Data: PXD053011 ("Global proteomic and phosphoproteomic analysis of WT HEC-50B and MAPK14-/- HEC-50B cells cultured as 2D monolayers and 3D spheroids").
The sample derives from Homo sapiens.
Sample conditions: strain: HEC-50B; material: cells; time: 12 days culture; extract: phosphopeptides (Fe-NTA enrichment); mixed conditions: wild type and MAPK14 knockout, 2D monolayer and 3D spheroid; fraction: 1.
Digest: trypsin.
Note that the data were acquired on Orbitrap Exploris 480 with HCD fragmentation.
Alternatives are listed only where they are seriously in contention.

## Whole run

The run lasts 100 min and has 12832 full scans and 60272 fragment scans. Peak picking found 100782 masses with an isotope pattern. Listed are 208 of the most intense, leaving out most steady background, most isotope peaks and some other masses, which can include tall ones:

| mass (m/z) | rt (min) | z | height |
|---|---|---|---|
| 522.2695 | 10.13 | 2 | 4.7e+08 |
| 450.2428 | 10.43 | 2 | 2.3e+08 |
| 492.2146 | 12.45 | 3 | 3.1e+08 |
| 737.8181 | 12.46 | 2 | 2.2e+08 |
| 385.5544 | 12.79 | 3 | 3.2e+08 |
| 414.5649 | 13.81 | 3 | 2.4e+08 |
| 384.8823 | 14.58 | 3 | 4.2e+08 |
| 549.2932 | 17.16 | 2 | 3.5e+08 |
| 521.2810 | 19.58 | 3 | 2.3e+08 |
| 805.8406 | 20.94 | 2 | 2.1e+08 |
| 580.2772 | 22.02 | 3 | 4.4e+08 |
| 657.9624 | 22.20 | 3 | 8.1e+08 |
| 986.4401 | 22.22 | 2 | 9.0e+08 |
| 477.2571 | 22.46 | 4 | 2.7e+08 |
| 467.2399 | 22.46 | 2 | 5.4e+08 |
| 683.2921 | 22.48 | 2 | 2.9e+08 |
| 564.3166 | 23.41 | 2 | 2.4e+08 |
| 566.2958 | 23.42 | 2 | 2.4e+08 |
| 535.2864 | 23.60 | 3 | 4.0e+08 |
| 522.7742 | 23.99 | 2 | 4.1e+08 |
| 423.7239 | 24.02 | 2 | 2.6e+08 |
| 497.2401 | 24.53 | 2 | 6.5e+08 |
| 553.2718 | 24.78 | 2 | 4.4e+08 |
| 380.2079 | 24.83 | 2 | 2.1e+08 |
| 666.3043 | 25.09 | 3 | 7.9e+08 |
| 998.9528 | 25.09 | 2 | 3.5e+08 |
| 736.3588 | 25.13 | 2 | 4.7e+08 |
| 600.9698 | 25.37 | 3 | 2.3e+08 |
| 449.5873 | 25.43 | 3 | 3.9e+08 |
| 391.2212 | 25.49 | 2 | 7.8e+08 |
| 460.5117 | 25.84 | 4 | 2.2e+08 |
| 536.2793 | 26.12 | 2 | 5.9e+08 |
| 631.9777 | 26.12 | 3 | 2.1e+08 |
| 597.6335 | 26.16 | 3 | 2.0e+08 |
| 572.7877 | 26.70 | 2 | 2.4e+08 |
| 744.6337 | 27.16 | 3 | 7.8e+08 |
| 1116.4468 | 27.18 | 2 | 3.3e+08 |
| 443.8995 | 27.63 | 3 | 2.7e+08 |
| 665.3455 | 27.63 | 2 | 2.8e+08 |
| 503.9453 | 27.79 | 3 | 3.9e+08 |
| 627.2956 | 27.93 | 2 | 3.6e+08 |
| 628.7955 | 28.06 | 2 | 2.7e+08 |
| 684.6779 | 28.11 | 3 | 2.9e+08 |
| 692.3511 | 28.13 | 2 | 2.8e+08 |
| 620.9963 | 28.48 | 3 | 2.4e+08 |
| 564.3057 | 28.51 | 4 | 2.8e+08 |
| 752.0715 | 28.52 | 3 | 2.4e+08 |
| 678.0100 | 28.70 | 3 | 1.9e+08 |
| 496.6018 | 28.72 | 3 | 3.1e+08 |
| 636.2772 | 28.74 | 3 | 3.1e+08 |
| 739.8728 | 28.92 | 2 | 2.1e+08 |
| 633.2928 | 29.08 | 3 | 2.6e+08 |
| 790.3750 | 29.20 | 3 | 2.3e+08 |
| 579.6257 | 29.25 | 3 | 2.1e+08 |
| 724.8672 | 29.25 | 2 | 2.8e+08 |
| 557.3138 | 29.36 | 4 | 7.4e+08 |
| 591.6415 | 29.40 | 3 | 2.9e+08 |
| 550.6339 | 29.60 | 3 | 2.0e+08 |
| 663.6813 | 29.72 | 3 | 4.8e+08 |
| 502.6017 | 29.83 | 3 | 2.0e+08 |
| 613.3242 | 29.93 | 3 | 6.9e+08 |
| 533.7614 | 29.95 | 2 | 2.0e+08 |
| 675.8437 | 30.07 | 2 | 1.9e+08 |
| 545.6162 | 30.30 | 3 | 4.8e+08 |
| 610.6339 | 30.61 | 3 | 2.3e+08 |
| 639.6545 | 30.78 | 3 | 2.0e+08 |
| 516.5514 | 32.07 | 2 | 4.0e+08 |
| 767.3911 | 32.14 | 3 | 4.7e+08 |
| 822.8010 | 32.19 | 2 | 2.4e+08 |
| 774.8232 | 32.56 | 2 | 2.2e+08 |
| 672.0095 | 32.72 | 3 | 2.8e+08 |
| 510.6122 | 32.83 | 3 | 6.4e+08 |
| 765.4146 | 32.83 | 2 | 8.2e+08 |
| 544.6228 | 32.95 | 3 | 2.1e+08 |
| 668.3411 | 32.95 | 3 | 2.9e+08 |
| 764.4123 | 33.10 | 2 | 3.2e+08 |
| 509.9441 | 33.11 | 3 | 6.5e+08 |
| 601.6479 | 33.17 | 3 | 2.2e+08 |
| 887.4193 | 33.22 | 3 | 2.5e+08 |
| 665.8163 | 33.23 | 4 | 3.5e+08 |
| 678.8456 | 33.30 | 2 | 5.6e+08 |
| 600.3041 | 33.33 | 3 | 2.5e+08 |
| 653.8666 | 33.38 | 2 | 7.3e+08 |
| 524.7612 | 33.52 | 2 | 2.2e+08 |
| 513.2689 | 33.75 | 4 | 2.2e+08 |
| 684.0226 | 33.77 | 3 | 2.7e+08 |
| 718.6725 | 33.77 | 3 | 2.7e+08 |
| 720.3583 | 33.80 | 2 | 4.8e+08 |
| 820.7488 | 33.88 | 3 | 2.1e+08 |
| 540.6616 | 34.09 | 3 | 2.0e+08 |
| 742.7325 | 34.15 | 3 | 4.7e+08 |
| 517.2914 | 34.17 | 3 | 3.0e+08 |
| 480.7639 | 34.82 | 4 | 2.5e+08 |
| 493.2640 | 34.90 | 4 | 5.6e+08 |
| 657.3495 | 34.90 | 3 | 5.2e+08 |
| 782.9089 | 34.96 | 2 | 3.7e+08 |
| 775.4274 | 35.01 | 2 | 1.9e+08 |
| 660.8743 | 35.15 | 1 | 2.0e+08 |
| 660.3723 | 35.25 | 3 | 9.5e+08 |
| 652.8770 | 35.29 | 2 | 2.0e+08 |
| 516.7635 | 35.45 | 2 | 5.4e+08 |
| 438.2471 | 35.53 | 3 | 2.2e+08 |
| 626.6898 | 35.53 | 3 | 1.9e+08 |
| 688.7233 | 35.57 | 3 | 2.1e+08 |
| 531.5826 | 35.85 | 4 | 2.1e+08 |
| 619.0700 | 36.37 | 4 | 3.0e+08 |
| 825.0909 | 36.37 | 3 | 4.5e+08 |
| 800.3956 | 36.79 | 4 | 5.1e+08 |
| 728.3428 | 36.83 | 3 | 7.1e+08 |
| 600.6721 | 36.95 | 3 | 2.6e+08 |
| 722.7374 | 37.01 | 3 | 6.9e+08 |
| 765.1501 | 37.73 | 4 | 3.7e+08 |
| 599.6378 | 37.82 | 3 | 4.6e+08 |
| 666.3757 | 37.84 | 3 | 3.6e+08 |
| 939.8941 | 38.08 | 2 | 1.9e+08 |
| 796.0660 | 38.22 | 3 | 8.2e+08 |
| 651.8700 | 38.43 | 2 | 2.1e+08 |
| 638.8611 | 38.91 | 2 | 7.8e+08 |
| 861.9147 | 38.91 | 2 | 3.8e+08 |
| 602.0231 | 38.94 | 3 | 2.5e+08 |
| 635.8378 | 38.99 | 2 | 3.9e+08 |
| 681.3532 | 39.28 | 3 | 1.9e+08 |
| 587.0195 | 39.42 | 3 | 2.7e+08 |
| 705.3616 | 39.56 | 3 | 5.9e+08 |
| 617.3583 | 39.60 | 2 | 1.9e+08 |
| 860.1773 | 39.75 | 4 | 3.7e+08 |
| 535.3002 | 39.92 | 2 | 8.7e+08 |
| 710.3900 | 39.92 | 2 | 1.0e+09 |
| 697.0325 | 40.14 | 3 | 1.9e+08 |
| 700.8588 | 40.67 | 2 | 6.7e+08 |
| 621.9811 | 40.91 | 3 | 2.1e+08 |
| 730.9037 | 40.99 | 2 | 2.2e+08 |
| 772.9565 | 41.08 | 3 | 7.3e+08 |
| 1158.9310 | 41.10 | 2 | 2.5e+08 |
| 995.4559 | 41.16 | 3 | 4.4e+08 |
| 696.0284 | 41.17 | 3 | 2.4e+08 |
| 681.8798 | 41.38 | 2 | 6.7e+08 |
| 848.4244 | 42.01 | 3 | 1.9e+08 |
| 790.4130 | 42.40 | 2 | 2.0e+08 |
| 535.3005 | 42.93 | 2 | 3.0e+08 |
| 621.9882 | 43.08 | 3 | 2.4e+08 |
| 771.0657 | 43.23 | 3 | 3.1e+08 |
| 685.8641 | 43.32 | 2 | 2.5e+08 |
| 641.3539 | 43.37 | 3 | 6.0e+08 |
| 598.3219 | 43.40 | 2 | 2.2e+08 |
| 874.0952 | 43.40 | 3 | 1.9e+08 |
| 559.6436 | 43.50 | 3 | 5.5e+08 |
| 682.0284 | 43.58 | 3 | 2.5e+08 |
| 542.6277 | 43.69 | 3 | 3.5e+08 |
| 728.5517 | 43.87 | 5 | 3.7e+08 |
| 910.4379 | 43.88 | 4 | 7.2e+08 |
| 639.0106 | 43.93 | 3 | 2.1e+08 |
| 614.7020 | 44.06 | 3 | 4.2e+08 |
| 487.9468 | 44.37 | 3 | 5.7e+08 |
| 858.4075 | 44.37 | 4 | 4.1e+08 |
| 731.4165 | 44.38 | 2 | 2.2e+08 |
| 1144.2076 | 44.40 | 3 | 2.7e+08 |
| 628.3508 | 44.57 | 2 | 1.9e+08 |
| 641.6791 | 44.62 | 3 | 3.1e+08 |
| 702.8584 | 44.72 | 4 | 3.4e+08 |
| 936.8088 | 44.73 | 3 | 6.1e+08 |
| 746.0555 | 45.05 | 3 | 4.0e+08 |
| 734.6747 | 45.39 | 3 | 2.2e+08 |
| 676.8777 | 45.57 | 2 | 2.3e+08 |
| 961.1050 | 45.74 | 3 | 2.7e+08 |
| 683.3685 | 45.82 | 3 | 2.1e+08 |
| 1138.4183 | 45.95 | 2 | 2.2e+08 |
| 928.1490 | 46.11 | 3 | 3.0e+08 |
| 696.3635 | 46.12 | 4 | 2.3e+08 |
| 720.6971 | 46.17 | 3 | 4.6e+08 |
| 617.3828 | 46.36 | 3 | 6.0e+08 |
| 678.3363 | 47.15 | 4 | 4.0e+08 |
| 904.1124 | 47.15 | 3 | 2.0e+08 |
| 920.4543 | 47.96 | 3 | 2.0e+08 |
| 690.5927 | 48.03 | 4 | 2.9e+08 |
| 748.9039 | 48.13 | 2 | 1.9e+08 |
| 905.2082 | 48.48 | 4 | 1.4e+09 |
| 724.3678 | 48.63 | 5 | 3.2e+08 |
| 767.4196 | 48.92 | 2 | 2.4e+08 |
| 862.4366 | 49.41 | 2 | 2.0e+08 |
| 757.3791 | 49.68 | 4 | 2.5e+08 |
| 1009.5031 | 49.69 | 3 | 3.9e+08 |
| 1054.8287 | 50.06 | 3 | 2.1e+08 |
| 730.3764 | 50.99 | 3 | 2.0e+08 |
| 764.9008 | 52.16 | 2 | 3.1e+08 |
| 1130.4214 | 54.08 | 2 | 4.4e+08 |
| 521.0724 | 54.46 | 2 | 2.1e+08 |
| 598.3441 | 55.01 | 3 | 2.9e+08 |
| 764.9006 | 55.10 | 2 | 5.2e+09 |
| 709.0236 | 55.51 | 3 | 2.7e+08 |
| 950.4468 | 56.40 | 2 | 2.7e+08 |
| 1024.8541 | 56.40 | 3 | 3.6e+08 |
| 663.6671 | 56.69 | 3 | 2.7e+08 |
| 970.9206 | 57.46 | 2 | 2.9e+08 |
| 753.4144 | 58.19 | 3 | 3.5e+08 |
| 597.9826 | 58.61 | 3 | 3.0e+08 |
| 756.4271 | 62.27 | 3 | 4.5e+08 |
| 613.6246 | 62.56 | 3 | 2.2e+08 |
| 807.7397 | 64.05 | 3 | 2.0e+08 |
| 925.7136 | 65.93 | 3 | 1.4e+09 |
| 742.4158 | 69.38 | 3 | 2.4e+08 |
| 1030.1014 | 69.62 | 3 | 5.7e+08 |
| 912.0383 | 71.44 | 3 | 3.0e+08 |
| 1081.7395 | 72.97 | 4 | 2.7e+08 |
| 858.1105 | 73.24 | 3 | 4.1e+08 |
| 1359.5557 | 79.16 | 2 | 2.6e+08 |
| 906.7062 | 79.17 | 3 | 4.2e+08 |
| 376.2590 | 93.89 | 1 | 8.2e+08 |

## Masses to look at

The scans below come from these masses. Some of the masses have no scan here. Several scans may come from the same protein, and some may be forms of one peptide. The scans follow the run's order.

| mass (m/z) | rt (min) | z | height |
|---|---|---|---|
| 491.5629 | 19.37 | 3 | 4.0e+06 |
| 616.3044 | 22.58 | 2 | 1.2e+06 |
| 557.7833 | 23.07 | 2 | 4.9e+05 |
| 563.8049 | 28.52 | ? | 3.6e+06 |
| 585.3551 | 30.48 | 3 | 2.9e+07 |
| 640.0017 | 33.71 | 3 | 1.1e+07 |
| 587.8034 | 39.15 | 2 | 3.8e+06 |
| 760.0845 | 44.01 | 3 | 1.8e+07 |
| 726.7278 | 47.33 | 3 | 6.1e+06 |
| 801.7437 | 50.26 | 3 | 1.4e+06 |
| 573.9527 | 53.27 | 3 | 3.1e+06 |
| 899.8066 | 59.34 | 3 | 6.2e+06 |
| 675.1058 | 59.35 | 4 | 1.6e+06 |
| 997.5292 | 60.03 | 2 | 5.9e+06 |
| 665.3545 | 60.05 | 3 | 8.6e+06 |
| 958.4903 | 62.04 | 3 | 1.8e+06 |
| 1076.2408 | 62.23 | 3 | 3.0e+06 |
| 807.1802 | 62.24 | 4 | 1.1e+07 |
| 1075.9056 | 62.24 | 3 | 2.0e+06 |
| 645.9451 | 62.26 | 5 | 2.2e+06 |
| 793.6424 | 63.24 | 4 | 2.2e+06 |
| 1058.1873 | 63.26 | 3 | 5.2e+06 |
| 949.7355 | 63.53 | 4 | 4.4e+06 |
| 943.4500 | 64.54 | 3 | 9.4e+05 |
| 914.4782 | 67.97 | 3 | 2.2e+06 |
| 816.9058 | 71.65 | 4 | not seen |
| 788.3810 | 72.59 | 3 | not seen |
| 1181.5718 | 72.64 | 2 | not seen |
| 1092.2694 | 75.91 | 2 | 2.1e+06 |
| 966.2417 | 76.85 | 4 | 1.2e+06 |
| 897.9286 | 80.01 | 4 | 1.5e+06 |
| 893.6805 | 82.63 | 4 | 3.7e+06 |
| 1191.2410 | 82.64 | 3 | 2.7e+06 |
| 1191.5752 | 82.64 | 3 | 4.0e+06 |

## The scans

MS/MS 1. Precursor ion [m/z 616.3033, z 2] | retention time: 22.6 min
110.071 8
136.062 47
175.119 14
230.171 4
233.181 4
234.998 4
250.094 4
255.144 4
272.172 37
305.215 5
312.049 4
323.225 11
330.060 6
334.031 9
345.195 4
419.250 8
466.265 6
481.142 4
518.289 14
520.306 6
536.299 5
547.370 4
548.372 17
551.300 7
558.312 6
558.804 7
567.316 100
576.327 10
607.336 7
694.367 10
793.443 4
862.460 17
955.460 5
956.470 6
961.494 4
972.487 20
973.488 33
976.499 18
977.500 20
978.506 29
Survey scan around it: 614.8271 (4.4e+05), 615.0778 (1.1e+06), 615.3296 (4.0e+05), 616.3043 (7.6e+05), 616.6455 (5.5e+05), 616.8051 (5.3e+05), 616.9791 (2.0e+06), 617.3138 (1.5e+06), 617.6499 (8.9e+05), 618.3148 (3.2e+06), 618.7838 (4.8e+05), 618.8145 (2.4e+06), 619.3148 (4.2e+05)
Matched peaks: 175.119 -> y1 +R, 272.172 -> y2 +P, 520.306 -> b2 +[+304.2071]-NT, 607.336 -> b3 +S, 694.367 -> b4 +S, 793.443 -> b5 +V, 255.144 -> y2-17, 862.460 -> b6-98, 567.316 -> p-98(2+), 305.215 -> intact tag
Putative IDs:
1. [+304.2071]-NTSSVS[+79.9663]PR, confident

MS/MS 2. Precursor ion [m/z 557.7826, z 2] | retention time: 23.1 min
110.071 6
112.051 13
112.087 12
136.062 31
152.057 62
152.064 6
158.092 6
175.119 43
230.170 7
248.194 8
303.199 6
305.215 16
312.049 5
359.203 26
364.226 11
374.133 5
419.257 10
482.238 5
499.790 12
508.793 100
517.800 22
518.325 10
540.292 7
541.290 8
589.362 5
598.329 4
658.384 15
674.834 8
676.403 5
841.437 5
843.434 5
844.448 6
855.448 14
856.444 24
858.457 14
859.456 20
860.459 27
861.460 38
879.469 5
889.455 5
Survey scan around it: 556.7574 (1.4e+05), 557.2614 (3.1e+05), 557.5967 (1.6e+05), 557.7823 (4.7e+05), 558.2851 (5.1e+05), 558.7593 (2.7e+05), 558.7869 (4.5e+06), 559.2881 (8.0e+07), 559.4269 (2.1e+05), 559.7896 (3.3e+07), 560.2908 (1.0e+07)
Matched peaks: 175.119 -> y1 +R, 359.203 -> y3 +PS, 419.257 -> b1 +[+304.2071]-N, 518.325 -> b2 +V, 589.362 -> b3 +A, 158.092 -> y1-17, 598.329 -> y6-98, 658.384 -> b4-98, 508.793 -> p-98(2+), 112.087 -> imm R-17, 305.215 -> intact tag
Putative IDs:
1. [+304.2071]-NVAS[+79.9663]PSR, probable

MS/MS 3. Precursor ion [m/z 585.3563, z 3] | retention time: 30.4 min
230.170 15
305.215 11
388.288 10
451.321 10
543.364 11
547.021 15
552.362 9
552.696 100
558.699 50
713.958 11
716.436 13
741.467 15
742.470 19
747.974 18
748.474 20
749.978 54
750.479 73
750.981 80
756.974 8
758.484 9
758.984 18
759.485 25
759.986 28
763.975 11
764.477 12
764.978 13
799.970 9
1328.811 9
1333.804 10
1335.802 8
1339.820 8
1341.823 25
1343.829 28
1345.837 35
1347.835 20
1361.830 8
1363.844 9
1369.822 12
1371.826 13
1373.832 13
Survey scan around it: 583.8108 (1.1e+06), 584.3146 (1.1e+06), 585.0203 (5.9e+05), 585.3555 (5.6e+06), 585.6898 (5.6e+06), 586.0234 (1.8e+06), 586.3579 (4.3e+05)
Matched peaks: 451.321 -> y1 +K[+304.2071], 716.436 -> b4-98, 552.696 -> p-98(3+), 305.215 -> intact tag
Putative IDs:
1. [+304.2071]-S[+79.9663]RVSGK[+304.2071]K[+304.2071], likely
2. [+304.2071]-SRVS[+79.9663]GK[+304.2071]K[+304.2071], unlikely
The peaks do not settle the modification site.

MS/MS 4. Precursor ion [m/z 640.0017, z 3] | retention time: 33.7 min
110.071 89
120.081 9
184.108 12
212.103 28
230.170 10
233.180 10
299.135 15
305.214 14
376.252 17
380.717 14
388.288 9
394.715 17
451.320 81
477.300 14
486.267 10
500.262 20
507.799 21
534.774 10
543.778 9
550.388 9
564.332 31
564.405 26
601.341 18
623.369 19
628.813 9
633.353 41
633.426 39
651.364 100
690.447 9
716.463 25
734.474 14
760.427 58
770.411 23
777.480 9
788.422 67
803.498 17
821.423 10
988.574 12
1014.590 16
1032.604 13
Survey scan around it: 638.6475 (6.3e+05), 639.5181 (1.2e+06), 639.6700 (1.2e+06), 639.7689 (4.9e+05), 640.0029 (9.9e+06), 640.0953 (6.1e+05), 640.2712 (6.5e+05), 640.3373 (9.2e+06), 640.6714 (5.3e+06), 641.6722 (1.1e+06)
Matched peaks: 451.320 -> y1 +K[+304.2071], 564.405 -> y2 +L, 376.252 -> b1 +[+304.2071]-A, 477.300 -> b2 +T, 564.332 -> b3 +S, 651.364 -> b4 +S, 788.422 -> b5 +H, 394.715 -> b5(2+), 500.262 -> b7(2+) +PN, 543.778 -> b8(2+) +S, 633.426 -> y3-98, 734.474 -> y4-98, 1032.604 -> y7-98, 633.353 -> b4-18, 770.411 -> b5-18, 534.774 -> b8-18(2+), 628.813 -> b10-98(2+), 623.369 -> a4, 760.427 -> a5, 184.108 -> internal-PN-28, 212.103 -> internal-PN, 299.135 -> internal-PNS, 110.071 -> imm H, 305.214 -> intact tag
Putative IDs:
1. [+304.2071]-ATSSHPNSTS[+79.9663]LK[+304.2071], probable

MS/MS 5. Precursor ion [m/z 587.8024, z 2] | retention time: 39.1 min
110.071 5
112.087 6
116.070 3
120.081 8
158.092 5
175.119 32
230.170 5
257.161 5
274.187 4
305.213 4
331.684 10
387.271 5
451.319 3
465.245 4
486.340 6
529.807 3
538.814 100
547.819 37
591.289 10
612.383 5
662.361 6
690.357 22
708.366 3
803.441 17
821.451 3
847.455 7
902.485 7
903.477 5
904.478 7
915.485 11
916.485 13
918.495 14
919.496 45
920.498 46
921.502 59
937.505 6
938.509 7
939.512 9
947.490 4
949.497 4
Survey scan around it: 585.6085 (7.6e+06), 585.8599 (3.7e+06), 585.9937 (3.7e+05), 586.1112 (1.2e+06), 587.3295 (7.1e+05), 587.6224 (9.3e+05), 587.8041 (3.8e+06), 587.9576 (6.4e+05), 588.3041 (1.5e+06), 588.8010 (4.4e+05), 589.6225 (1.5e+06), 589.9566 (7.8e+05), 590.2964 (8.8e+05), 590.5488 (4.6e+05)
Matched peaks: 175.119 -> y1 +R, 274.187 -> y2 +V, 387.271 -> y3 +L, 486.340 -> y4 +V, 465.245 -> b1 +[+304.2071]-C[+57.0215], 158.092 -> y1-17, 257.161 -> y2-17, 612.383 -> y6-98, 591.289 -> b3-98, 690.357 -> b4-98, 803.441 -> b5-98, 538.814 -> p-98(2+), 112.087 -> imm R-17, 305.213 -> intact tag
Putative IDs:
1. [+304.2071]-C[+57.0215]GS[+79.9663]VLVR, confident

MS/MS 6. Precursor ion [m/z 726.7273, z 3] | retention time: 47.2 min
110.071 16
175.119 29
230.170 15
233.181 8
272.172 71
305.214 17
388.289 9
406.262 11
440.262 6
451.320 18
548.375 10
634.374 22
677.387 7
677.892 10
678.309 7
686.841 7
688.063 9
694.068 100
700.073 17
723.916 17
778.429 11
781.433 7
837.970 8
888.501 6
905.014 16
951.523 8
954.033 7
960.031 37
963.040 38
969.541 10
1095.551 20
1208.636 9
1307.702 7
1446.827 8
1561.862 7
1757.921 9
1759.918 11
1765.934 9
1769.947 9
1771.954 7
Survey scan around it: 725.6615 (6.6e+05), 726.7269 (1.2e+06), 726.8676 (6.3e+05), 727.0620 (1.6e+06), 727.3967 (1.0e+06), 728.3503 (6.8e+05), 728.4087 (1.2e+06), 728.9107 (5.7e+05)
Matched peaks: 175.119 -> y1 +R, 272.172 -> y2 +P, 406.262 -> b1 +[+304.2071]-T, 634.374 -> b3 +LD, 778.429 -> b5 +SG, 1095.551 -> b8 +TSE, 1208.636 -> b9 +I, 1307.702 -> b10 +V, 1446.827 -> y11-98, 723.916 -> y11-98(2+), 1561.862 -> y12-98, 781.433 -> y12-98(2+), 837.970 -> y13-98(2+), 905.014 -> b12-98(2+), 694.068 -> p-98(3+), 305.214 -> intact tag
Putative IDs:
1. [+304.2071]-TLDSGTSEIVK[+304.2071]S[+79.9663]PR, confident

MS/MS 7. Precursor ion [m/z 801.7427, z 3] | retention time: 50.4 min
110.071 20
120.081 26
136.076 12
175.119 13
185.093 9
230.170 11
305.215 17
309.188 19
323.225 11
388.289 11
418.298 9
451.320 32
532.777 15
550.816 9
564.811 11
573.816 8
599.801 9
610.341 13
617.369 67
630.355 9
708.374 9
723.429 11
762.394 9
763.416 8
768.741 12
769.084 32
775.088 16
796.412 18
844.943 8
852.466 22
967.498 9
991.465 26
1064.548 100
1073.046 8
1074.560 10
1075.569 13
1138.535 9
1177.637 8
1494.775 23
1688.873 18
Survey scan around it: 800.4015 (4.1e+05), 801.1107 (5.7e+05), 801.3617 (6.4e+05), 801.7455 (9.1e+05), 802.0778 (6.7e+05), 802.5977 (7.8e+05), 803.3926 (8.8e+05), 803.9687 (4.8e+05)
Matched peaks: 175.119 -> y1 +R, 610.341 -> y5, 723.429 -> y6 +L, 852.466 -> y7 +E, 967.498 -> y8 +D, 1064.548 -> y9 +P, 532.777 -> y9(2+), 1177.637 -> y10 +I, 1494.775 -> y13 +PGY, 796.412 -> y14(2+) +P, 1688.873 -> y15 +P, 844.943 -> y15(2+), 617.369 -> b3-98, 309.188 -> b3-98(2+), 564.811 -> b8-98(2+), 769.084 -> p-98(3+), 110.071 -> imm H, 136.076 -> imm Y, 305.215 -> intact tag
Putative IDs:
1. [+304.2071]-RSS[+79.9663]PPPGYIPDELHQVAR, probable

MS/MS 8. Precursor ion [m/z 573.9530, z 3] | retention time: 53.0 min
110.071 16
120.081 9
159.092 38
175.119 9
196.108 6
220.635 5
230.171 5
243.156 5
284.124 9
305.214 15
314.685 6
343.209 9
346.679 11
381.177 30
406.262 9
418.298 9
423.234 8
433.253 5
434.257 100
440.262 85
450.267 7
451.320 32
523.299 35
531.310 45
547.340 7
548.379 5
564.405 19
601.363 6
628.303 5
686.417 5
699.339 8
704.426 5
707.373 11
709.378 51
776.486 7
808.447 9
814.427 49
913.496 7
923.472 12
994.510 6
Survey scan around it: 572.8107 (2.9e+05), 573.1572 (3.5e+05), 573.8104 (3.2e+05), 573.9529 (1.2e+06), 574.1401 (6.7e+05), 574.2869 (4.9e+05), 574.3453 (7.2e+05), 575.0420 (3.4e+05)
Matched peaks: 175.119 -> y1 +R, 343.209 -> y3 +PA, 440.262 -> y4 +P, 220.635 -> y4(2+), 434.257 -> b1 +[+304.2071]-E, 531.310 -> b2 +P, 814.427 -> b5 +PAD, 913.496 -> b6 +V, 423.234 -> y4-17, 523.299 -> y5-98, 709.378 -> y6-98, 808.447 -> y7-98, 923.472 -> y8-98, 994.510 -> y9-98, 406.262 -> a1, 284.124 -> internal-PAD, 381.177 -> internal-PPAD, 159.092 -> imm W, 305.214 -> intact tag
Putative IDs:
1. [+304.2071]-EPPADVWT[+79.9663]PPAR, confident

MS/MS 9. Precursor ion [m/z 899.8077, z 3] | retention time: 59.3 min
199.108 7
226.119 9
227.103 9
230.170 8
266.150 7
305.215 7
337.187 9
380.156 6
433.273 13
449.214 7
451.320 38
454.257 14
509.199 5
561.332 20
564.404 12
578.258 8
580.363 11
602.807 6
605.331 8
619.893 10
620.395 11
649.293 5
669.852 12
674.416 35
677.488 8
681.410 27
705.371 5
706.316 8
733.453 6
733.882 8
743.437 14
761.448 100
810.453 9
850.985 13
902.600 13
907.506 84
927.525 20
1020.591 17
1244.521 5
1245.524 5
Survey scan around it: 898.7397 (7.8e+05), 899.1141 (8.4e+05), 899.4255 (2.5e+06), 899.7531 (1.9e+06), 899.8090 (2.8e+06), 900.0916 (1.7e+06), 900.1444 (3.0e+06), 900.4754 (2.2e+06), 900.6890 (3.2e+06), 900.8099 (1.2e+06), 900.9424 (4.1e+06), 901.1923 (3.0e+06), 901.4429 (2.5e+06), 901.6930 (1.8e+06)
Matched peaks: 451.320 -> y1 +K[+304.2071], 580.363 -> y2 +E, 681.410 -> y3 +T, 810.453 -> y4 +E, 907.506 -> y5 +P, 454.257 -> y5(2+), 1020.591 -> y6 +L, 433.273 -> b1 +[+304.2071]-Q, 561.332 -> b2 +Q, 674.416 -> b3 +L, 761.448 -> b4 +S, 743.437 -> b4-18, 927.525 -> b6-98, 733.453 -> a4, 199.108 -> internal-PE-28, 227.103 -> internal-PE, 305.215 -> intact tag
Putative IDs:
1. [+304.2071]-QQLSPS[+79.9663]PGQEAGILPETEK[+304.2071], confident

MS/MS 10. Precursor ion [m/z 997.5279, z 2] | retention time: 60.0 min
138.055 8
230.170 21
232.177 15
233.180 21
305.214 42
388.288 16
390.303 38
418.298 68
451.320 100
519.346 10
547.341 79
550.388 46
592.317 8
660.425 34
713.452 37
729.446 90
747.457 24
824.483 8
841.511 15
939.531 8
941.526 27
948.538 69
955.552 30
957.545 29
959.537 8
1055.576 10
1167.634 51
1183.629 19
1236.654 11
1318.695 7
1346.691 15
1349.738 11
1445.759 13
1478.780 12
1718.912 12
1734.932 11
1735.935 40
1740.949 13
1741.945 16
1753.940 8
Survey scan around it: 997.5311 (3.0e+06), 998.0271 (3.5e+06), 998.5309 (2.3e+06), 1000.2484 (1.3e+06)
Matched peaks: 451.320 -> y1 +K[+304.2071], 550.388 -> y2 +V, 713.452 -> y3 +Y, 841.511 -> y4 +Q, 955.552 -> y5 +N, 1167.634 -> y7 +PD, 418.298 -> b1 +[+304.2071]-I, 547.341 -> b2 +E, 660.425 -> b3 +L, 824.483 -> y4-17, 1236.654 -> y8-98, 1349.738 -> y9-98, 1478.780 -> y10-98, 729.446 -> b4-98, 941.526 -> b6-98, 1055.576 -> b7-98, 1183.629 -> b8-98, 1346.691 -> b9-98, 1445.759 -> b10-98, 390.303 -> a1, 519.346 -> a2, 948.538 -> p-98(2+), 305.214 -> intact tag
Putative IDs:
1. [+304.2071]-IELS[+79.9663]PDNQYVK[+304.2071], confident

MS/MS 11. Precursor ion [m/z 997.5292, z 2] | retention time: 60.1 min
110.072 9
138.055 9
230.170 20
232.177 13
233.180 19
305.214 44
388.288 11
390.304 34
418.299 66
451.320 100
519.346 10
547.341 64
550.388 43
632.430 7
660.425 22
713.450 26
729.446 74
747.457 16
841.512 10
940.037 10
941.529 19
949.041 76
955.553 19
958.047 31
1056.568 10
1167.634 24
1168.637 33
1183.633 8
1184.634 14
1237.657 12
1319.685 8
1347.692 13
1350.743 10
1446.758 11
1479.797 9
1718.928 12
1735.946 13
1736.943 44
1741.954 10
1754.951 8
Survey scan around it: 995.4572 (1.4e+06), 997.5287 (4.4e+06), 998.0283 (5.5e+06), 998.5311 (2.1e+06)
The same precursor as scan 10 and at about the same time. The peaks in common include scan 10's b2, b3, y1, y2, y3, y4, y5 and y7.
Matched peaks: 451.320 -> y1 +K[+304.2071], 550.388 -> y2 +V, 713.450 -> y3 +Y, 841.512 -> y4 +Q, 955.553 -> y5 +N, 1167.634 -> y7 +PD, 418.299 -> b1 +[+304.2071]-I, 547.341 -> b2 +E, 660.425 -> b3 +L, 729.446 -> b4-98, 941.529 -> b6-98, 1183.633 -> b8-98, 390.304 -> a1, 519.346 -> a2, 632.430 -> a3, 305.214 -> intact tag, 1168.637 -> y7 iso1
Putative IDs:
1. [+304.2071]-IELS[+79.9663]PDNQYVK[+304.2071], confident

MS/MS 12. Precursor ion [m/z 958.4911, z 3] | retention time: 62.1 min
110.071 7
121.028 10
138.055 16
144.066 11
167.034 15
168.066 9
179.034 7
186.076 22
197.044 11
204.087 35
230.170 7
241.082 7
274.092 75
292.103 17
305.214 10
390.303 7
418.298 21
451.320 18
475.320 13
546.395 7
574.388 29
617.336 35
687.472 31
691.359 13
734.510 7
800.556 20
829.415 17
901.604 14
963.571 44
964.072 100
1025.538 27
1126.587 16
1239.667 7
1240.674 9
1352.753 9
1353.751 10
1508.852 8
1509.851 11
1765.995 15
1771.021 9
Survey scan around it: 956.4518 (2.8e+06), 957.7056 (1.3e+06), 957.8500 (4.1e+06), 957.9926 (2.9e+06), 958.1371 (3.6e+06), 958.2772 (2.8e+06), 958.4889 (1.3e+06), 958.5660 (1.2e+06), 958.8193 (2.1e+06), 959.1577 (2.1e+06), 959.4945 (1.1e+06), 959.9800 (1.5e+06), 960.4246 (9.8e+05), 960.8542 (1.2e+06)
Matched peaks: 617.336 -> y6, 829.415 -> y8 +PD, 1025.538 -> y10 +PV, 1126.587 -> y11 +T, 1239.667 -> y12 +I, 1352.753 -> y13 +L, 1508.852 -> y15 +GV, 418.298 -> b1 +[+304.2071]-L, 475.320 -> b2 +G, 574.388 -> b3 +V, 687.472 -> b4 +L, 800.556 -> b5 +I, 901.604 -> b6 +T, 390.303 -> a1, 546.395 -> a3, 138.055 -> HexNAc fragment, 144.066 -> HexNAc fragment, 168.066 -> HexNAc-2H2O, 186.076 -> HexNAc-H2O, 204.087 -> HexNAc, 274.092 -> NeuAc-H2O, 292.103 -> NeuAc, 963.571 -> Y0(2+), 305.214 -> intact tag, 964.072 -> Y0(2+) iso1, 1240.674 -> y12 iso1, 1353.751 -> y13 iso1, 1509.851 -> y15 iso1
Putative IDs:
1. [+304.2071]-LGVLITPVPDAQAATR, carrying O-linked sugar of composition HexNAc1Hex1NeuAc2 (+947.323 Da) at an undetermined site, probable

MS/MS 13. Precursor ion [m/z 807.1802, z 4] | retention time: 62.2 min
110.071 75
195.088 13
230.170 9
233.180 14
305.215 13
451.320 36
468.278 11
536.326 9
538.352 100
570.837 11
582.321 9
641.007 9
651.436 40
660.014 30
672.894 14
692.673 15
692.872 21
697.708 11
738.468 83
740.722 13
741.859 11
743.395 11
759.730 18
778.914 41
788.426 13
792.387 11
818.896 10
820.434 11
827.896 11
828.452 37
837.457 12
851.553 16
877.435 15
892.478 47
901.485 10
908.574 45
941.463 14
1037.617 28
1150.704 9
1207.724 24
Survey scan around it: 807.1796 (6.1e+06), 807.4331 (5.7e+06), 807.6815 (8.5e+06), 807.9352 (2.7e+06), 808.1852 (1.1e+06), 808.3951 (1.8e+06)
Matched peaks: 451.320 -> y1 +K[+304.2071], 538.352 -> y2 +S, 651.436 -> y3 +I, 738.468 -> y4 +S, 851.553 -> y5 +L, 908.574 -> y6 +G, 1037.617 -> y7 +E, 1150.704 -> y8 +L, 1207.724 -> y9 +G, 672.894 -> y10(2+) +H, 468.278 -> b1 +[+304.2071]-Y, 582.321 -> b2 +N, 536.326 -> b4(2+) +GK[+304.2071], 741.859 -> b7(2+) +S[+79.9663]ED, 792.387 -> b8(2+) +T, 827.896 -> b9(2+) +A, 877.435 -> b10(2+) +V, 941.463 -> b11(2+) +Q, 692.673 -> b13(3+) +HG, 570.837 -> b5-98(2+), 692.872 -> b7-98(2+), 743.395 -> b8-98(2+), 778.914 -> b9-98(2+), 818.896 -> b9-18(2+), 828.452 -> b10-98(2+), 892.478 -> b11-98(2+), 195.088 -> internal-HG, 110.071 -> imm H, 305.215 -> intact tag
Putative IDs:
1. [+304.2071]-YNGK[+304.2071]S[+79.9663]EDTAVQHGLEGLSISK[+304.2071], confident

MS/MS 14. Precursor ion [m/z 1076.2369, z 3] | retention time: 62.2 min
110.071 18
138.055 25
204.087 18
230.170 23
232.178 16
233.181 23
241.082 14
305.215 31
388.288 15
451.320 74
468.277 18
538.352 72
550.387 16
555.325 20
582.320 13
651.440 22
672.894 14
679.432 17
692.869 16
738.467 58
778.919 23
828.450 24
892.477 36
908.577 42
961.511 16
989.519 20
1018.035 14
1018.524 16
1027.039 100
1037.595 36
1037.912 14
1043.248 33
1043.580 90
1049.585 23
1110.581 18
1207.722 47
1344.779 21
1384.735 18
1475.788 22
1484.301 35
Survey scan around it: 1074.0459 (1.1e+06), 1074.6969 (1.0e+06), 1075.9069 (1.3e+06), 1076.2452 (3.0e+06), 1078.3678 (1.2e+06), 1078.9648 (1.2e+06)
Matched peaks: 451.320 -> y1 +K[+304.2071], 538.352 -> y2 +S, 651.440 -> y3 +I, 738.467 -> y4 +S, 908.577 -> y6 +GL, 1207.722 -> y9 +GLE, 1344.779 -> y10 +H, 672.894 -> y10(2+), 468.277 -> b1 +[+304.2071]-Y, 582.320 -> b2 +N, 1384.735 -> b7-98, 692.869 -> b7-98(2+), 778.919 -> b9-98(2+), 828.450 -> b10-98(2+), 892.477 -> b11-98(2+), 989.519 -> b13-98(2+), 1110.581 -> b15-98(2+), 1043.248 -> p-98(3+), 110.071 -> imm H, 305.215 -> intact tag, 1043.580 -> p-98(3+) iso1
Putative IDs:
1. [+304.2071]-YNGK[+304.2071]S[+79.9663]EDTAVQHGLEGLSISK[+304.2071] via the M+1 peak, confident

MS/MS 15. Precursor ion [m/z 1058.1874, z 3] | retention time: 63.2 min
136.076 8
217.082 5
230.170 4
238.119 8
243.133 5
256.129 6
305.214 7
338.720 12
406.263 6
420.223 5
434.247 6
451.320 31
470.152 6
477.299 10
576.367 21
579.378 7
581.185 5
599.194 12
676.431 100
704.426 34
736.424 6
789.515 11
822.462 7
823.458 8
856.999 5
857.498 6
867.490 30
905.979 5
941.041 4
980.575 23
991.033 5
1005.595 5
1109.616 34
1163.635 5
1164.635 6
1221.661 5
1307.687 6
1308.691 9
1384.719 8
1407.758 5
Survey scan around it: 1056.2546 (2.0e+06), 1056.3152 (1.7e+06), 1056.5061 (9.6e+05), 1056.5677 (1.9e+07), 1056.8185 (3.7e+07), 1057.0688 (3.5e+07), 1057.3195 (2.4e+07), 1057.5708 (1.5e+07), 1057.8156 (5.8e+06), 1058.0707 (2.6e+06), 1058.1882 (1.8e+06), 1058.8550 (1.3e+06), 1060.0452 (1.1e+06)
Matched peaks: 451.320 -> y1 +K[+304.2071], 579.378 -> y2 +Q, 676.431 -> y3 +P, 338.720 -> y3(2+), 789.515 -> y4 +L, 1005.595 -> y6 +SE, 406.263 -> b1 +[+304.2071]-T, 477.299 -> b2 +A, 576.367 -> b3 +V, 704.426 -> b4 +Q, 867.490 -> b5 +Y, 980.575 -> b6 +I, 1109.616 -> b7 +E, 217.082 -> internal-ES, 243.133 -> internal-IE, 136.076 -> imm Y, 305.214 -> intact tag
Putative IDs:
1. [+304.2071]-TAVQYIESSDS[+79.9663]EEIETSELPQK[+304.2071] via the M+1 peak, unlikely
2. [+304.2071]-TAVQYIESS[+79.9663]DSEEIETSELPQK[+304.2071] via the M+1 peak, unlikely
3. [+304.2071]-TAVQYIES[+79.9663]SDSEEIETSELPQK[+304.2071] via the M+1 peak, unlikely
4. [+304.2071]-TAVQYIESSDSEEIET[+79.9663]SELPQK[+304.2071] via the M+1 peak, unlikely
The peaks do not settle the modification site.

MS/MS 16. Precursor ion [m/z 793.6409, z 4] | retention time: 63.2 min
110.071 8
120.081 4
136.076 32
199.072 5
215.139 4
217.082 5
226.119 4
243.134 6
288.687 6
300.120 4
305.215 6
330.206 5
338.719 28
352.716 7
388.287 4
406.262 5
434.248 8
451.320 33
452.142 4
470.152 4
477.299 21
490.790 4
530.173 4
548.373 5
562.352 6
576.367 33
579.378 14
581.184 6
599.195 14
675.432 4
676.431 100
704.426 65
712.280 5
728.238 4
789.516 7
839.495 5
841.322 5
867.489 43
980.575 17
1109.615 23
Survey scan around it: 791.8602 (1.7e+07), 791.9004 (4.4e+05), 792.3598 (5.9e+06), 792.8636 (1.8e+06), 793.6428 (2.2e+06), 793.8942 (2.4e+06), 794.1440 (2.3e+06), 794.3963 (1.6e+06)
Matched peaks: 451.320 -> y1 +K[+304.2071], 579.378 -> y2 +Q, 676.431 -> y3 +P, 338.719 -> y3(2+), 789.516 -> y4 +L, 406.262 -> b1 +[+304.2071]-T, 477.299 -> b2 +A, 576.367 -> b3 +V, 704.426 -> b4 +Q, 867.489 -> b5 +Y, 980.575 -> b6 +I, 1109.615 -> b7 +E, 562.352 -> y2-17, 330.206 -> y3-17(2+), 548.373 -> a3, 839.495 -> a5, 199.072 -> internal-ES-18, 215.139 -> internal-IE-28, 217.082 -> internal-ES, 226.119 -> internal-PQ, 243.134 -> internal-IE, 136.076 -> imm Y, 305.215 -> intact tag
Putative IDs:
1. [+304.2071]-TAVQYIESSDS[+79.9663]EEIETSELPQK[+304.2071], unlikely
2. [+304.2071]-TAVQYIESS[+79.9663]DSEEIETSELPQK[+304.2071], unlikely
3. [+304.2071]-TAVQYIESSDSEEIETS[+79.9663]ELPQK[+304.2071], unlikely
4. [+304.2071]-TAVQYIES[+79.9663]SDSEEIETSELPQK[+304.2071], unlikely
The peaks do not settle the modification site.

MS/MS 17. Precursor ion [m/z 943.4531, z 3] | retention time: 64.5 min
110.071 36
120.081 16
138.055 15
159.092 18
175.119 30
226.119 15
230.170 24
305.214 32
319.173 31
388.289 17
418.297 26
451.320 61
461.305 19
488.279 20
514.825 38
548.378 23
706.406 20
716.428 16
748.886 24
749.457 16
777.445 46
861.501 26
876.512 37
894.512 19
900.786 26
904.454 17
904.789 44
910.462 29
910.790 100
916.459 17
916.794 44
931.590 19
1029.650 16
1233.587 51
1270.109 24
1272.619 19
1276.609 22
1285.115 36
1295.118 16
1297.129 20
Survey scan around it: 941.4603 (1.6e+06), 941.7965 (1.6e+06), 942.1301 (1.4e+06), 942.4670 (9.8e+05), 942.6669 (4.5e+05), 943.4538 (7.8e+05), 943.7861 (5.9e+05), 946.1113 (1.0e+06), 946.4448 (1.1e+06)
Matched peaks: none made
Putative IDs: none found

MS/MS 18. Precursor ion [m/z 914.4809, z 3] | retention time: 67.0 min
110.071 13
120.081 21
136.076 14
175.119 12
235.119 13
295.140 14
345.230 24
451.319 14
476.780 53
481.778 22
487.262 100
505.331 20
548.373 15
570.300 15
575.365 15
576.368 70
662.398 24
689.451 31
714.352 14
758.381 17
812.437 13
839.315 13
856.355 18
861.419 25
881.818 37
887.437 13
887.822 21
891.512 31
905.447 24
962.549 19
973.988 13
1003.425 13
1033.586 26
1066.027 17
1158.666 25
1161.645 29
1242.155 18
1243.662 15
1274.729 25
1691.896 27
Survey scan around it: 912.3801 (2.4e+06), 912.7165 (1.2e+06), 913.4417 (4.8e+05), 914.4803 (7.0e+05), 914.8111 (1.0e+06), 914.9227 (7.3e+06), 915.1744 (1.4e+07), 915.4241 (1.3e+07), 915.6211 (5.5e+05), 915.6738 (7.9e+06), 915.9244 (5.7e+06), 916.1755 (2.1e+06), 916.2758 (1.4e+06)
Matched peaks: 175.119 -> y1 +R, 662.398 -> y6, 1158.666 -> y11, 1691.896 -> y16, 476.780 -> b6-98(2+), 505.331 -> a2, 881.818 -> p-98(3+), 120.081 -> imm F
Putative IDs:
1. [+304.2071]-VERPPS[+79.9663]PFSMAPQASLPPVPPR, possible

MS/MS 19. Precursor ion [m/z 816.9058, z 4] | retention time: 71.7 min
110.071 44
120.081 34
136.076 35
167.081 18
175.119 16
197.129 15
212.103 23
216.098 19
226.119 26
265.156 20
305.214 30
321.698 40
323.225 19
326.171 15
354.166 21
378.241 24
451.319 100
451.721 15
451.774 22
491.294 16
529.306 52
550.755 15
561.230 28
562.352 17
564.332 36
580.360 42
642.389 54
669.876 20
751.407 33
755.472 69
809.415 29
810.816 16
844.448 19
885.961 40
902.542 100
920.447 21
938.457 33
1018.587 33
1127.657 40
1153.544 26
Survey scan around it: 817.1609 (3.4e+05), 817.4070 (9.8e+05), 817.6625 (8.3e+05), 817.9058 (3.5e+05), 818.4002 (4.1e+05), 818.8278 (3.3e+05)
Matched peaks: 451.319 -> y1 +K[+304.2071], 580.360 -> y2 +E, 529.306 -> b2 +[+304.2071]-SH, 265.156 -> b2(2+), 642.389 -> b3 +L, 321.698 -> b3(2+), 755.472 -> b4 +I, 378.241 -> b4(2+), 902.542 -> b5 +F, 451.774 -> b5(2+), 1127.657 -> b7 +PQ, 564.332 -> b7(2+), 669.876 -> b9(2+) +PN, 751.407 -> b10(2+) +Y, 844.448 -> b12(2+) +AD, 562.352 -> y2-18, 809.415 -> y4-18, 938.457 -> y5-17, 1153.544 -> y7-17, 491.294 -> b6-18(2+), 885.961 -> b13-98(2+), 212.103 -> internal-PN, 216.098 -> internal-SQ, 226.119 -> internal-PQ, 561.230 -> internal-PNYAD, 110.071 -> imm H, 120.081 -> imm F, 136.076 -> imm Y, 305.214 -> intact tag
Putative IDs:
1. [+304.2071]-SHLIFPQPNYADT[+79.9663]LISQQSC[+57.0215]EK[+304.2071], possible
2. [+304.2071]-SHLIFPQPNYADTLISQQS[+79.9663]C[+57.0215]EK[+304.2071], unlikely
3. [+304.2071]-SHLIFPQPNYADTLIS[+79.9663]QQSC[+57.0215]EK[+304.2071], unlikely
The peaks do not settle the modification site.

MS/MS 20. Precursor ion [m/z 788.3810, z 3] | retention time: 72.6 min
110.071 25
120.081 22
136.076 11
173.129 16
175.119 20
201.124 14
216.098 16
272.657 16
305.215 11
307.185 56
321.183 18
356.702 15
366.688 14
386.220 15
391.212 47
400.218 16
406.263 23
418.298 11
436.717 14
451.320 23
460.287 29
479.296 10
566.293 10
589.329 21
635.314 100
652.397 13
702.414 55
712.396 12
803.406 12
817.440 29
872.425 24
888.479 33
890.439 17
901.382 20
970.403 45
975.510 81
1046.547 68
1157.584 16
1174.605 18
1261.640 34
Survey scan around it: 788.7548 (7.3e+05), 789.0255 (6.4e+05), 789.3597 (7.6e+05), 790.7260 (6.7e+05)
Matched peaks: 175.119 -> y1 +R, 460.287 -> y4 +ATL, 589.329 -> y5 +E, 702.414 -> y6 +L, 817.440 -> y7 +D, 888.479 -> y8 +A, 975.510 -> y9 +S, 1046.547 -> y10 +A, 1174.605 -> y11 +Q, 1261.640 -> y12 +S, 406.263 -> b1 +[+304.2071]-T, 566.293 -> b2 +C[+57.0215], 901.382 -> b5 +S[+79.9663]PA, 400.218 -> y7-18(2+), 1157.584 -> y11-17, 635.314 -> b3-98, 803.406 -> b5-98, 890.439 -> b6-98, 970.403 -> b6-18, 173.129 -> internal-SL-28, 201.124 -> internal-SL, 216.098 -> internal-SQ, 305.215 -> intact tag
Putative IDs:
1. [+304.2071]-TC[+57.0215]S[+79.9663]PASLSQASADLEATLR via the M+1 peak, confident

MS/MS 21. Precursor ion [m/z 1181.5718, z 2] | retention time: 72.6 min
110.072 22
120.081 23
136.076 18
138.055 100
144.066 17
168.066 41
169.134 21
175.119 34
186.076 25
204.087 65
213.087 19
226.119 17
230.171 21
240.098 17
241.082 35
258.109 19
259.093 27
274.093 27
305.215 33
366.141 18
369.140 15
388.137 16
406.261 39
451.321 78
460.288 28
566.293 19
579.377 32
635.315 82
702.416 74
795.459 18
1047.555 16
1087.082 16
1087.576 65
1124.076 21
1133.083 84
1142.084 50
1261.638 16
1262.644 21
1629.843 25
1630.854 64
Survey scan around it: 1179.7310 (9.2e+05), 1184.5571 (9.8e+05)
Matched peaks: 175.119 -> y1 +R, 460.288 -> y4 +ATL, 702.416 -> y6 +LE, 1261.638 -> y12, 1629.843 -> y16, 406.261 -> b1 +[+304.2071]-T, 566.293 -> b2 +C[+57.0215], 635.315 -> b3-98, 305.215 -> intact tag, 1262.644 -> y12 iso1
Putative IDs:
1. [+304.2071]-TC[+57.0215]S[+79.9663]PASLSQASADLEATLR, probable

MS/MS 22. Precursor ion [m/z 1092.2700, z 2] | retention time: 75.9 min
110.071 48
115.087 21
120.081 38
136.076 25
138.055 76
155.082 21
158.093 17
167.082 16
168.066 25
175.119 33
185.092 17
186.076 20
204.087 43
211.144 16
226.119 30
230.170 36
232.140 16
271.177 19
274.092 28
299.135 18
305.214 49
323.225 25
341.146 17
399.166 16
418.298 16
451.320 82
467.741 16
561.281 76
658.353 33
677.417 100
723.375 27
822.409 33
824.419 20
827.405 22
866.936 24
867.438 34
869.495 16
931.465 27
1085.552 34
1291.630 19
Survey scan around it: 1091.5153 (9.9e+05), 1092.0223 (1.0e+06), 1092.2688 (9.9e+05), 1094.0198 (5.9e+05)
Matched peaks: none made
Putative IDs: not identified

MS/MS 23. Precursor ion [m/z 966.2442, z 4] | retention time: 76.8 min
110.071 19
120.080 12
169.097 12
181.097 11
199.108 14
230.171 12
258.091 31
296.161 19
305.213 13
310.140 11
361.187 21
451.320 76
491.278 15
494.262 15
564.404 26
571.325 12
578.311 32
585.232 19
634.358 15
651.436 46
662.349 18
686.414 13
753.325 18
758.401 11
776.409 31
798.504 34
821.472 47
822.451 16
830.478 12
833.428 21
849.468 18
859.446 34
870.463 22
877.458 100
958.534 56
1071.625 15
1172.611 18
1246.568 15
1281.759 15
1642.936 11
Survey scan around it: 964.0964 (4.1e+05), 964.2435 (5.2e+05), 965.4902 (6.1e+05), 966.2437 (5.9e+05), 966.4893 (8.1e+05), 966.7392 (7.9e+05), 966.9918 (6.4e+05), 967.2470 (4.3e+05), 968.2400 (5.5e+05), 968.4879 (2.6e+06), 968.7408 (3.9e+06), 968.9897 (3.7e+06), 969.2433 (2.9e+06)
Matched peaks: 451.320 -> y1 +K[+304.2071], 564.404 -> y2 +L, 651.436 -> y3 +S, 798.504 -> y4 +F, 958.534 -> y5 +C[+57.0215], 1071.625 -> y6 +I, 1281.759 -> y8 +PL, 870.463 -> y12(2+), 491.278 -> b2 +[+304.2071]-GE, 578.311 -> b3 +S, 776.409 -> b5 +PT, 877.458 -> b6 +T, 1172.611 -> b9 +PPT, 821.472 -> y12-98(2+), 758.401 -> b5-18, 859.446 -> b6-18, 849.468 -> a6, 169.097 -> internal-PA, 181.097 -> internal-PT-18, 199.108 -> internal-PT, 258.091 -> internal-PC[+57.0215], 296.161 -> internal-TPP, 494.262 -> internal-PTTPP, 585.232 -> internal-PC[+57.0215]PTE, 120.080 -> imm F, 305.213 -> intact tag
Putative IDs:
1. [+304.2071]-GESPTTPPTPTPAPC[+57.0215]PTEPPPS[+79.9663]PLIC[+57.0215]FSLK[+304.2071], likely
2. [+304.2071]-GESPTTPPTPT[+79.9663]PAPC[+57.0215]PTEPPPSPLIC[+57.0215]FSLK[+304.2071], unlikely
The peaks do not settle the modification site.

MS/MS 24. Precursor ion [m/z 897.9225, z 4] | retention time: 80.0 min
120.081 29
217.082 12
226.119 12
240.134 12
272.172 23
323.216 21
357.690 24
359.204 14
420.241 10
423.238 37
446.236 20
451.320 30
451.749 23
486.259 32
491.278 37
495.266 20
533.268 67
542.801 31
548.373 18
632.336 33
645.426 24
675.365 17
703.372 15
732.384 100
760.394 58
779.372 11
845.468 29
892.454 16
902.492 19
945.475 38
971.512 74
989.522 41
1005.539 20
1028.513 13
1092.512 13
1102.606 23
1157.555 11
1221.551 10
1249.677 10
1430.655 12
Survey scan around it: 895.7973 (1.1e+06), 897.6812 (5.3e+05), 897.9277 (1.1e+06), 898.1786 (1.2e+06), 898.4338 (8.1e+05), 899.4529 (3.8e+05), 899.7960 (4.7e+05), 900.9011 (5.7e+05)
Matched peaks: 272.172 -> y2 +PR, 359.204 -> y3 +S, 446.236 -> y4 +S, 533.268 -> y5 +S, 632.336 -> y6 +V, 703.372 -> y7 +A, 760.394 -> y8 +G, 945.475 -> y10 +GQ, 1092.512 -> y11 +M[+15.9949], 1221.551 -> y12 +E, 420.241 -> b1 +[+304.2071]-D, 491.278 -> b2 +A, 675.365 -> b4 +PS, 732.384 -> b5 +G, 845.468 -> b6 +I, 902.492 -> b7 +G, 989.522 -> b8 +S, 1102.606 -> b9 +I, 1249.677 -> b10 +F, 1028.513 -> y11-64, 1157.555 -> y12-64, 1430.655 -> y15-64, 971.512 -> b8-18, 217.082 -> internal-SE, 120.081 -> imm F
Putative IDs:
1. [+304.2071]-DAPSGIGSIFLSASELEDGSEEM[+15.9949]GQGAVSSSPR via the M+1 peak, probable

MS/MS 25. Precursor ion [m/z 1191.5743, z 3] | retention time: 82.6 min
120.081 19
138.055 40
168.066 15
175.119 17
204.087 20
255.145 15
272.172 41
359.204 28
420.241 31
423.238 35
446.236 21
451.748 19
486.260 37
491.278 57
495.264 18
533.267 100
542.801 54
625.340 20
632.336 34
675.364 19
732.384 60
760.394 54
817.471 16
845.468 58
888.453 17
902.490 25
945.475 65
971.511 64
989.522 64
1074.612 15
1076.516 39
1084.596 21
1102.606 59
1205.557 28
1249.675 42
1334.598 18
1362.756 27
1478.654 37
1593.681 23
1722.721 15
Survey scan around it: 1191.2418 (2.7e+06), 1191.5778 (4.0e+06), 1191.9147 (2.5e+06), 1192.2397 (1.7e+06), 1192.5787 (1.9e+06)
Matched peaks: 175.119 -> y1 +R, 272.172 -> y2 +P, 359.204 -> y3 +S, 446.236 -> y4 +S, 533.267 -> y5 +S, 632.336 -> y6 +V, 760.394 -> y8 +GA, 888.453 -> y9 +Q, 945.475 -> y10 +G, 1076.516 -> y11 +M, 1205.557 -> y12 +E, 1334.598 -> y13 +E, 1478.654 -> y15 +GS, 1593.681 -> y16 +D, 1722.721 -> y17 +E, 420.241 -> b1 +[+304.2071]-D, 491.278 -> b2 +A, 675.364 -> b4 +PS, 732.384 -> b5 +G, 845.468 -> b6 +I, 902.490 -> b7 +G, 989.522 -> b8 +S, 1102.606 -> b9 +I, 1249.675 -> b10 +F, 1362.756 -> b11 +L, 255.145 -> y2-17, 971.511 -> b8-18, 1084.596 -> b9-18, 817.471 -> a6, 1074.612 -> a9, 120.081 -> imm F
Putative IDs:
1. [+304.2071]-DAPSGIGSIFLSASELEDGSEEMGQGAVSSSPR via the M+1 peak, confident

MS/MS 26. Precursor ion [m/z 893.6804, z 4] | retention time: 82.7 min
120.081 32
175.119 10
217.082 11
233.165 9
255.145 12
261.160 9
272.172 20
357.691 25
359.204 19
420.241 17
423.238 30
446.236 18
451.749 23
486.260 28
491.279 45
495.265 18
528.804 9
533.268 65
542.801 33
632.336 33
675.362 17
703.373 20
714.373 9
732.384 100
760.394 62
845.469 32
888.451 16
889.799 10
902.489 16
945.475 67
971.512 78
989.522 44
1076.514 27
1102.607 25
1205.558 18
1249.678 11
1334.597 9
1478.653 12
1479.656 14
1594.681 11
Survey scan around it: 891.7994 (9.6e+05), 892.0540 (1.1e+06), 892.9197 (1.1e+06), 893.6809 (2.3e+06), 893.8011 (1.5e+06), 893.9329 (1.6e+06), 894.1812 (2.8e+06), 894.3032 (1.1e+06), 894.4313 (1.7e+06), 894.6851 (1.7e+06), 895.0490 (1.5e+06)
Matched peaks: 175.119 -> y1 +R, 272.172 -> y2 +P, 359.204 -> y3 +S, 446.236 -> y4 +S, 533.268 -> y5 +S, 632.336 -> y6 +V, 703.373 -> y7 +A, 760.394 -> y8 +G, 888.451 -> y9 +Q, 945.475 -> y10 +G, 1076.514 -> y11 +M, 1205.558 -> y12 +E, 1334.597 -> y13 +E, 1478.653 -> y15 +GS, 420.241 -> b1 +[+304.2071]-D, 491.279 -> b2 +A, 675.362 -> b4 +PS, 732.384 -> b5 +G, 845.469 -> b6 +I, 902.489 -> b7 +G, 989.522 -> b8 +S, 1102.607 -> b9 +I, 1249.678 -> b10 +F, 255.145 -> y2-17, 714.373 -> b5-18, 971.512 -> b8-18, 217.082 -> internal-SE, 233.165 -> internal-IF-28, 261.160 -> internal-IF, 120.081 -> imm F, 1479.656 -> y15 iso1
Putative IDs:
1. [+304.2071]-DAPSGIGSIFLSASELEDGSEEMGQGAVSSSPR, confident

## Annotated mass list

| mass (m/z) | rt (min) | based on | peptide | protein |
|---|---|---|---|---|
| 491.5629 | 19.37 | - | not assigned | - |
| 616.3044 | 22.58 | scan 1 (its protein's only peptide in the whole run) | [+304.2071]-NTSSVS[+79.9663]PR | EBF3 (rests on one peptide) |
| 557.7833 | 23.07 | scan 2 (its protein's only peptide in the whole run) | [+304.2071]-NVAS[+79.9663]PSR | OPA1 (rests on one peptide) |
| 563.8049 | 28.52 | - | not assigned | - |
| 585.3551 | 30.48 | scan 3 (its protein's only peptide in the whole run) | [+304.2071]-S[+79.9663]RVSGK[+304.2071]K[+304.2071] (site uncertain) | LLGL1 (rests on one peptide) |
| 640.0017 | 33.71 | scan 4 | [+304.2071]-ATSSHPNSTS[+79.9663]LK[+304.2071] | TRIM25 |
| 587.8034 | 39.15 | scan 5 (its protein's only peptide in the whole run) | [+304.2071]-C[+57.0215]GS[+79.9663]VLVR | RPS2 (rests on one peptide) |
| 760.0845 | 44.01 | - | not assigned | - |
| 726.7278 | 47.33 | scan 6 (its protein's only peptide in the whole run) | [+304.2071]-TLDSGTSEIVK[+304.2071]S[+79.9663]PR | ESF1 (rests on one peptide) |
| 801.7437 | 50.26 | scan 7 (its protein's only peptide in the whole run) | [+304.2071]-RSS[+79.9663]PPPGYIPDELHQVAR | MAP3K2 (rests on one peptide) |
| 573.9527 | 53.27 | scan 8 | [+304.2071]-EPPADVWT[+79.9663]PPAR | TRIM25 |
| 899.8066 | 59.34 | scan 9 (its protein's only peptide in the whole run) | [+304.2071]-QQLSPS[+79.9663]PGQEAGILPETEK[+304.2071] | CPEB4 (rests on one peptide) |
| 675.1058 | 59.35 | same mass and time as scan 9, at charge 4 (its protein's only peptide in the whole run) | [+304.2071]-QQLSPS[+79.9663]PGQEAGILPETEK[+304.2071] | CPEB4 (rests on one peptide) |
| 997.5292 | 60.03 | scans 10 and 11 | [+304.2071]-IELS[+79.9663]PDNQYVK[+304.2071] | IFIT3 |
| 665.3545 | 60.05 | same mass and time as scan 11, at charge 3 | [+304.2071]-IELS[+79.9663]PDNQYVK[+304.2071] | IFIT3 |
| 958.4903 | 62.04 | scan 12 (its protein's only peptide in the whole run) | [+304.2071]-LGVLITPVPDAQAATR with O-linked sugar of composition HexNAc1Hex1NeuAc2 (+947.323 Da) (unlocalised) | CX3CL1 (rests on one peptide) |
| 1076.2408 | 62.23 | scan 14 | [+304.2071]-YNGK[+304.2071]S[+79.9663]EDTAVQHGLEGLSISK[+304.2071] via the M+1 peak | IFIT3 |
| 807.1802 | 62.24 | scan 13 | [+304.2071]-YNGK[+304.2071]S[+79.9663]EDTAVQHGLEGLSISK[+304.2071] | IFIT3 |
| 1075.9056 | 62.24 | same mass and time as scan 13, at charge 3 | [+304.2071]-YNGK[+304.2071]S[+79.9663]EDTAVQHGLEGLSISK[+304.2071] | IFIT3 |
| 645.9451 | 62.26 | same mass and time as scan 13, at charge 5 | [+304.2071]-YNGK[+304.2071]S[+79.9663]EDTAVQHGLEGLSISK[+304.2071] | IFIT3 |
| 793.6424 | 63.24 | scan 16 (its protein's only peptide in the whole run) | [+304.2071]-TAVQYIESSDS[+79.9663]EEIETSELPQK[+304.2071] (site uncertain) | HLTF (rests on one peptide) |
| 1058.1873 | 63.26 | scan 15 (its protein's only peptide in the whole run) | [+304.2071]-TAVQYIESSDS[+79.9663]EEIETSELPQK[+304.2071] via the M+1 peak (site uncertain) | HLTF (rests on one peptide) |
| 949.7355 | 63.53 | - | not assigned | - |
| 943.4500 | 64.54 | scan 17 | not assigned | - |
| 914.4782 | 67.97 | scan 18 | [+304.2071]-VERPPS[+79.9663]PFSMAPQASLPPVPPR (uncertain) | CBL, if the peptide is right |
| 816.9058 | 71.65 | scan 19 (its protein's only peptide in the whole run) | [+304.2071]-SHLIFPQPNYADT[+79.9663]LISQQSC[+57.0215]EK[+304.2071] (site uncertain) | PCDHGA9 (rests on one peptide) |
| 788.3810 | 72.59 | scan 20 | [+304.2071]-TC[+57.0215]S[+79.9663]PASLSQASADLEATLR via the M+1 peak | TRIM25 |
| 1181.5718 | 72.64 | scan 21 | [+304.2071]-TC[+57.0215]S[+79.9663]PASLSQASADLEATLR | TRIM25 |
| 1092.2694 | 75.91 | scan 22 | not assigned | - |
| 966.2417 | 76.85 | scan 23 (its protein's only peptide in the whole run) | [+304.2071]-GESPTTPPTPTPAPC[+57.0215]PTEPPPS[+79.9663]PLIC[+57.0215]FSLK[+304.2071] (site uncertain) | MAP3K11 (rests on one peptide) |
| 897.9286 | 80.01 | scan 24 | [+304.2071]-DAPSGIGSIFLSASELEDGSEEM[+15.9949]GQGAVSSSPR via the M+1 peak | IFIT3 |
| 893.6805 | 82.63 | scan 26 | [+304.2071]-DAPSGIGSIFLSASELEDGSEEMGQGAVSSSPR | IFIT3 |
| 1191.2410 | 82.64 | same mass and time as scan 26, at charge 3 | [+304.2071]-DAPSGIGSIFLSASELEDGSEEMGQGAVSSSPR | IFIT3 |
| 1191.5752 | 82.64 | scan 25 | [+304.2071]-DAPSGIGSIFLSASELEDGSEEMGQGAVSSSPR via the M+1 peak | IFIT3 |

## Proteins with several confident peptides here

- Scans 4, 8, 20 and 21: 3 peptides of E3 ubiquitin/ISG15 ligase TRIM25 (TRIM25, Q14258). These scans cover residues 84-95, 185-203 and 426-437 of its 630 residues.
- Scans 10, 11, 13, 14, 24, 25 and 26: 3 peptides of Interferon-induced protein with tetratricopeptide repeats 3 (IFIT3, O14879). These scans cover residues 200-210, 370-390 and 448-480 of its 490 residues.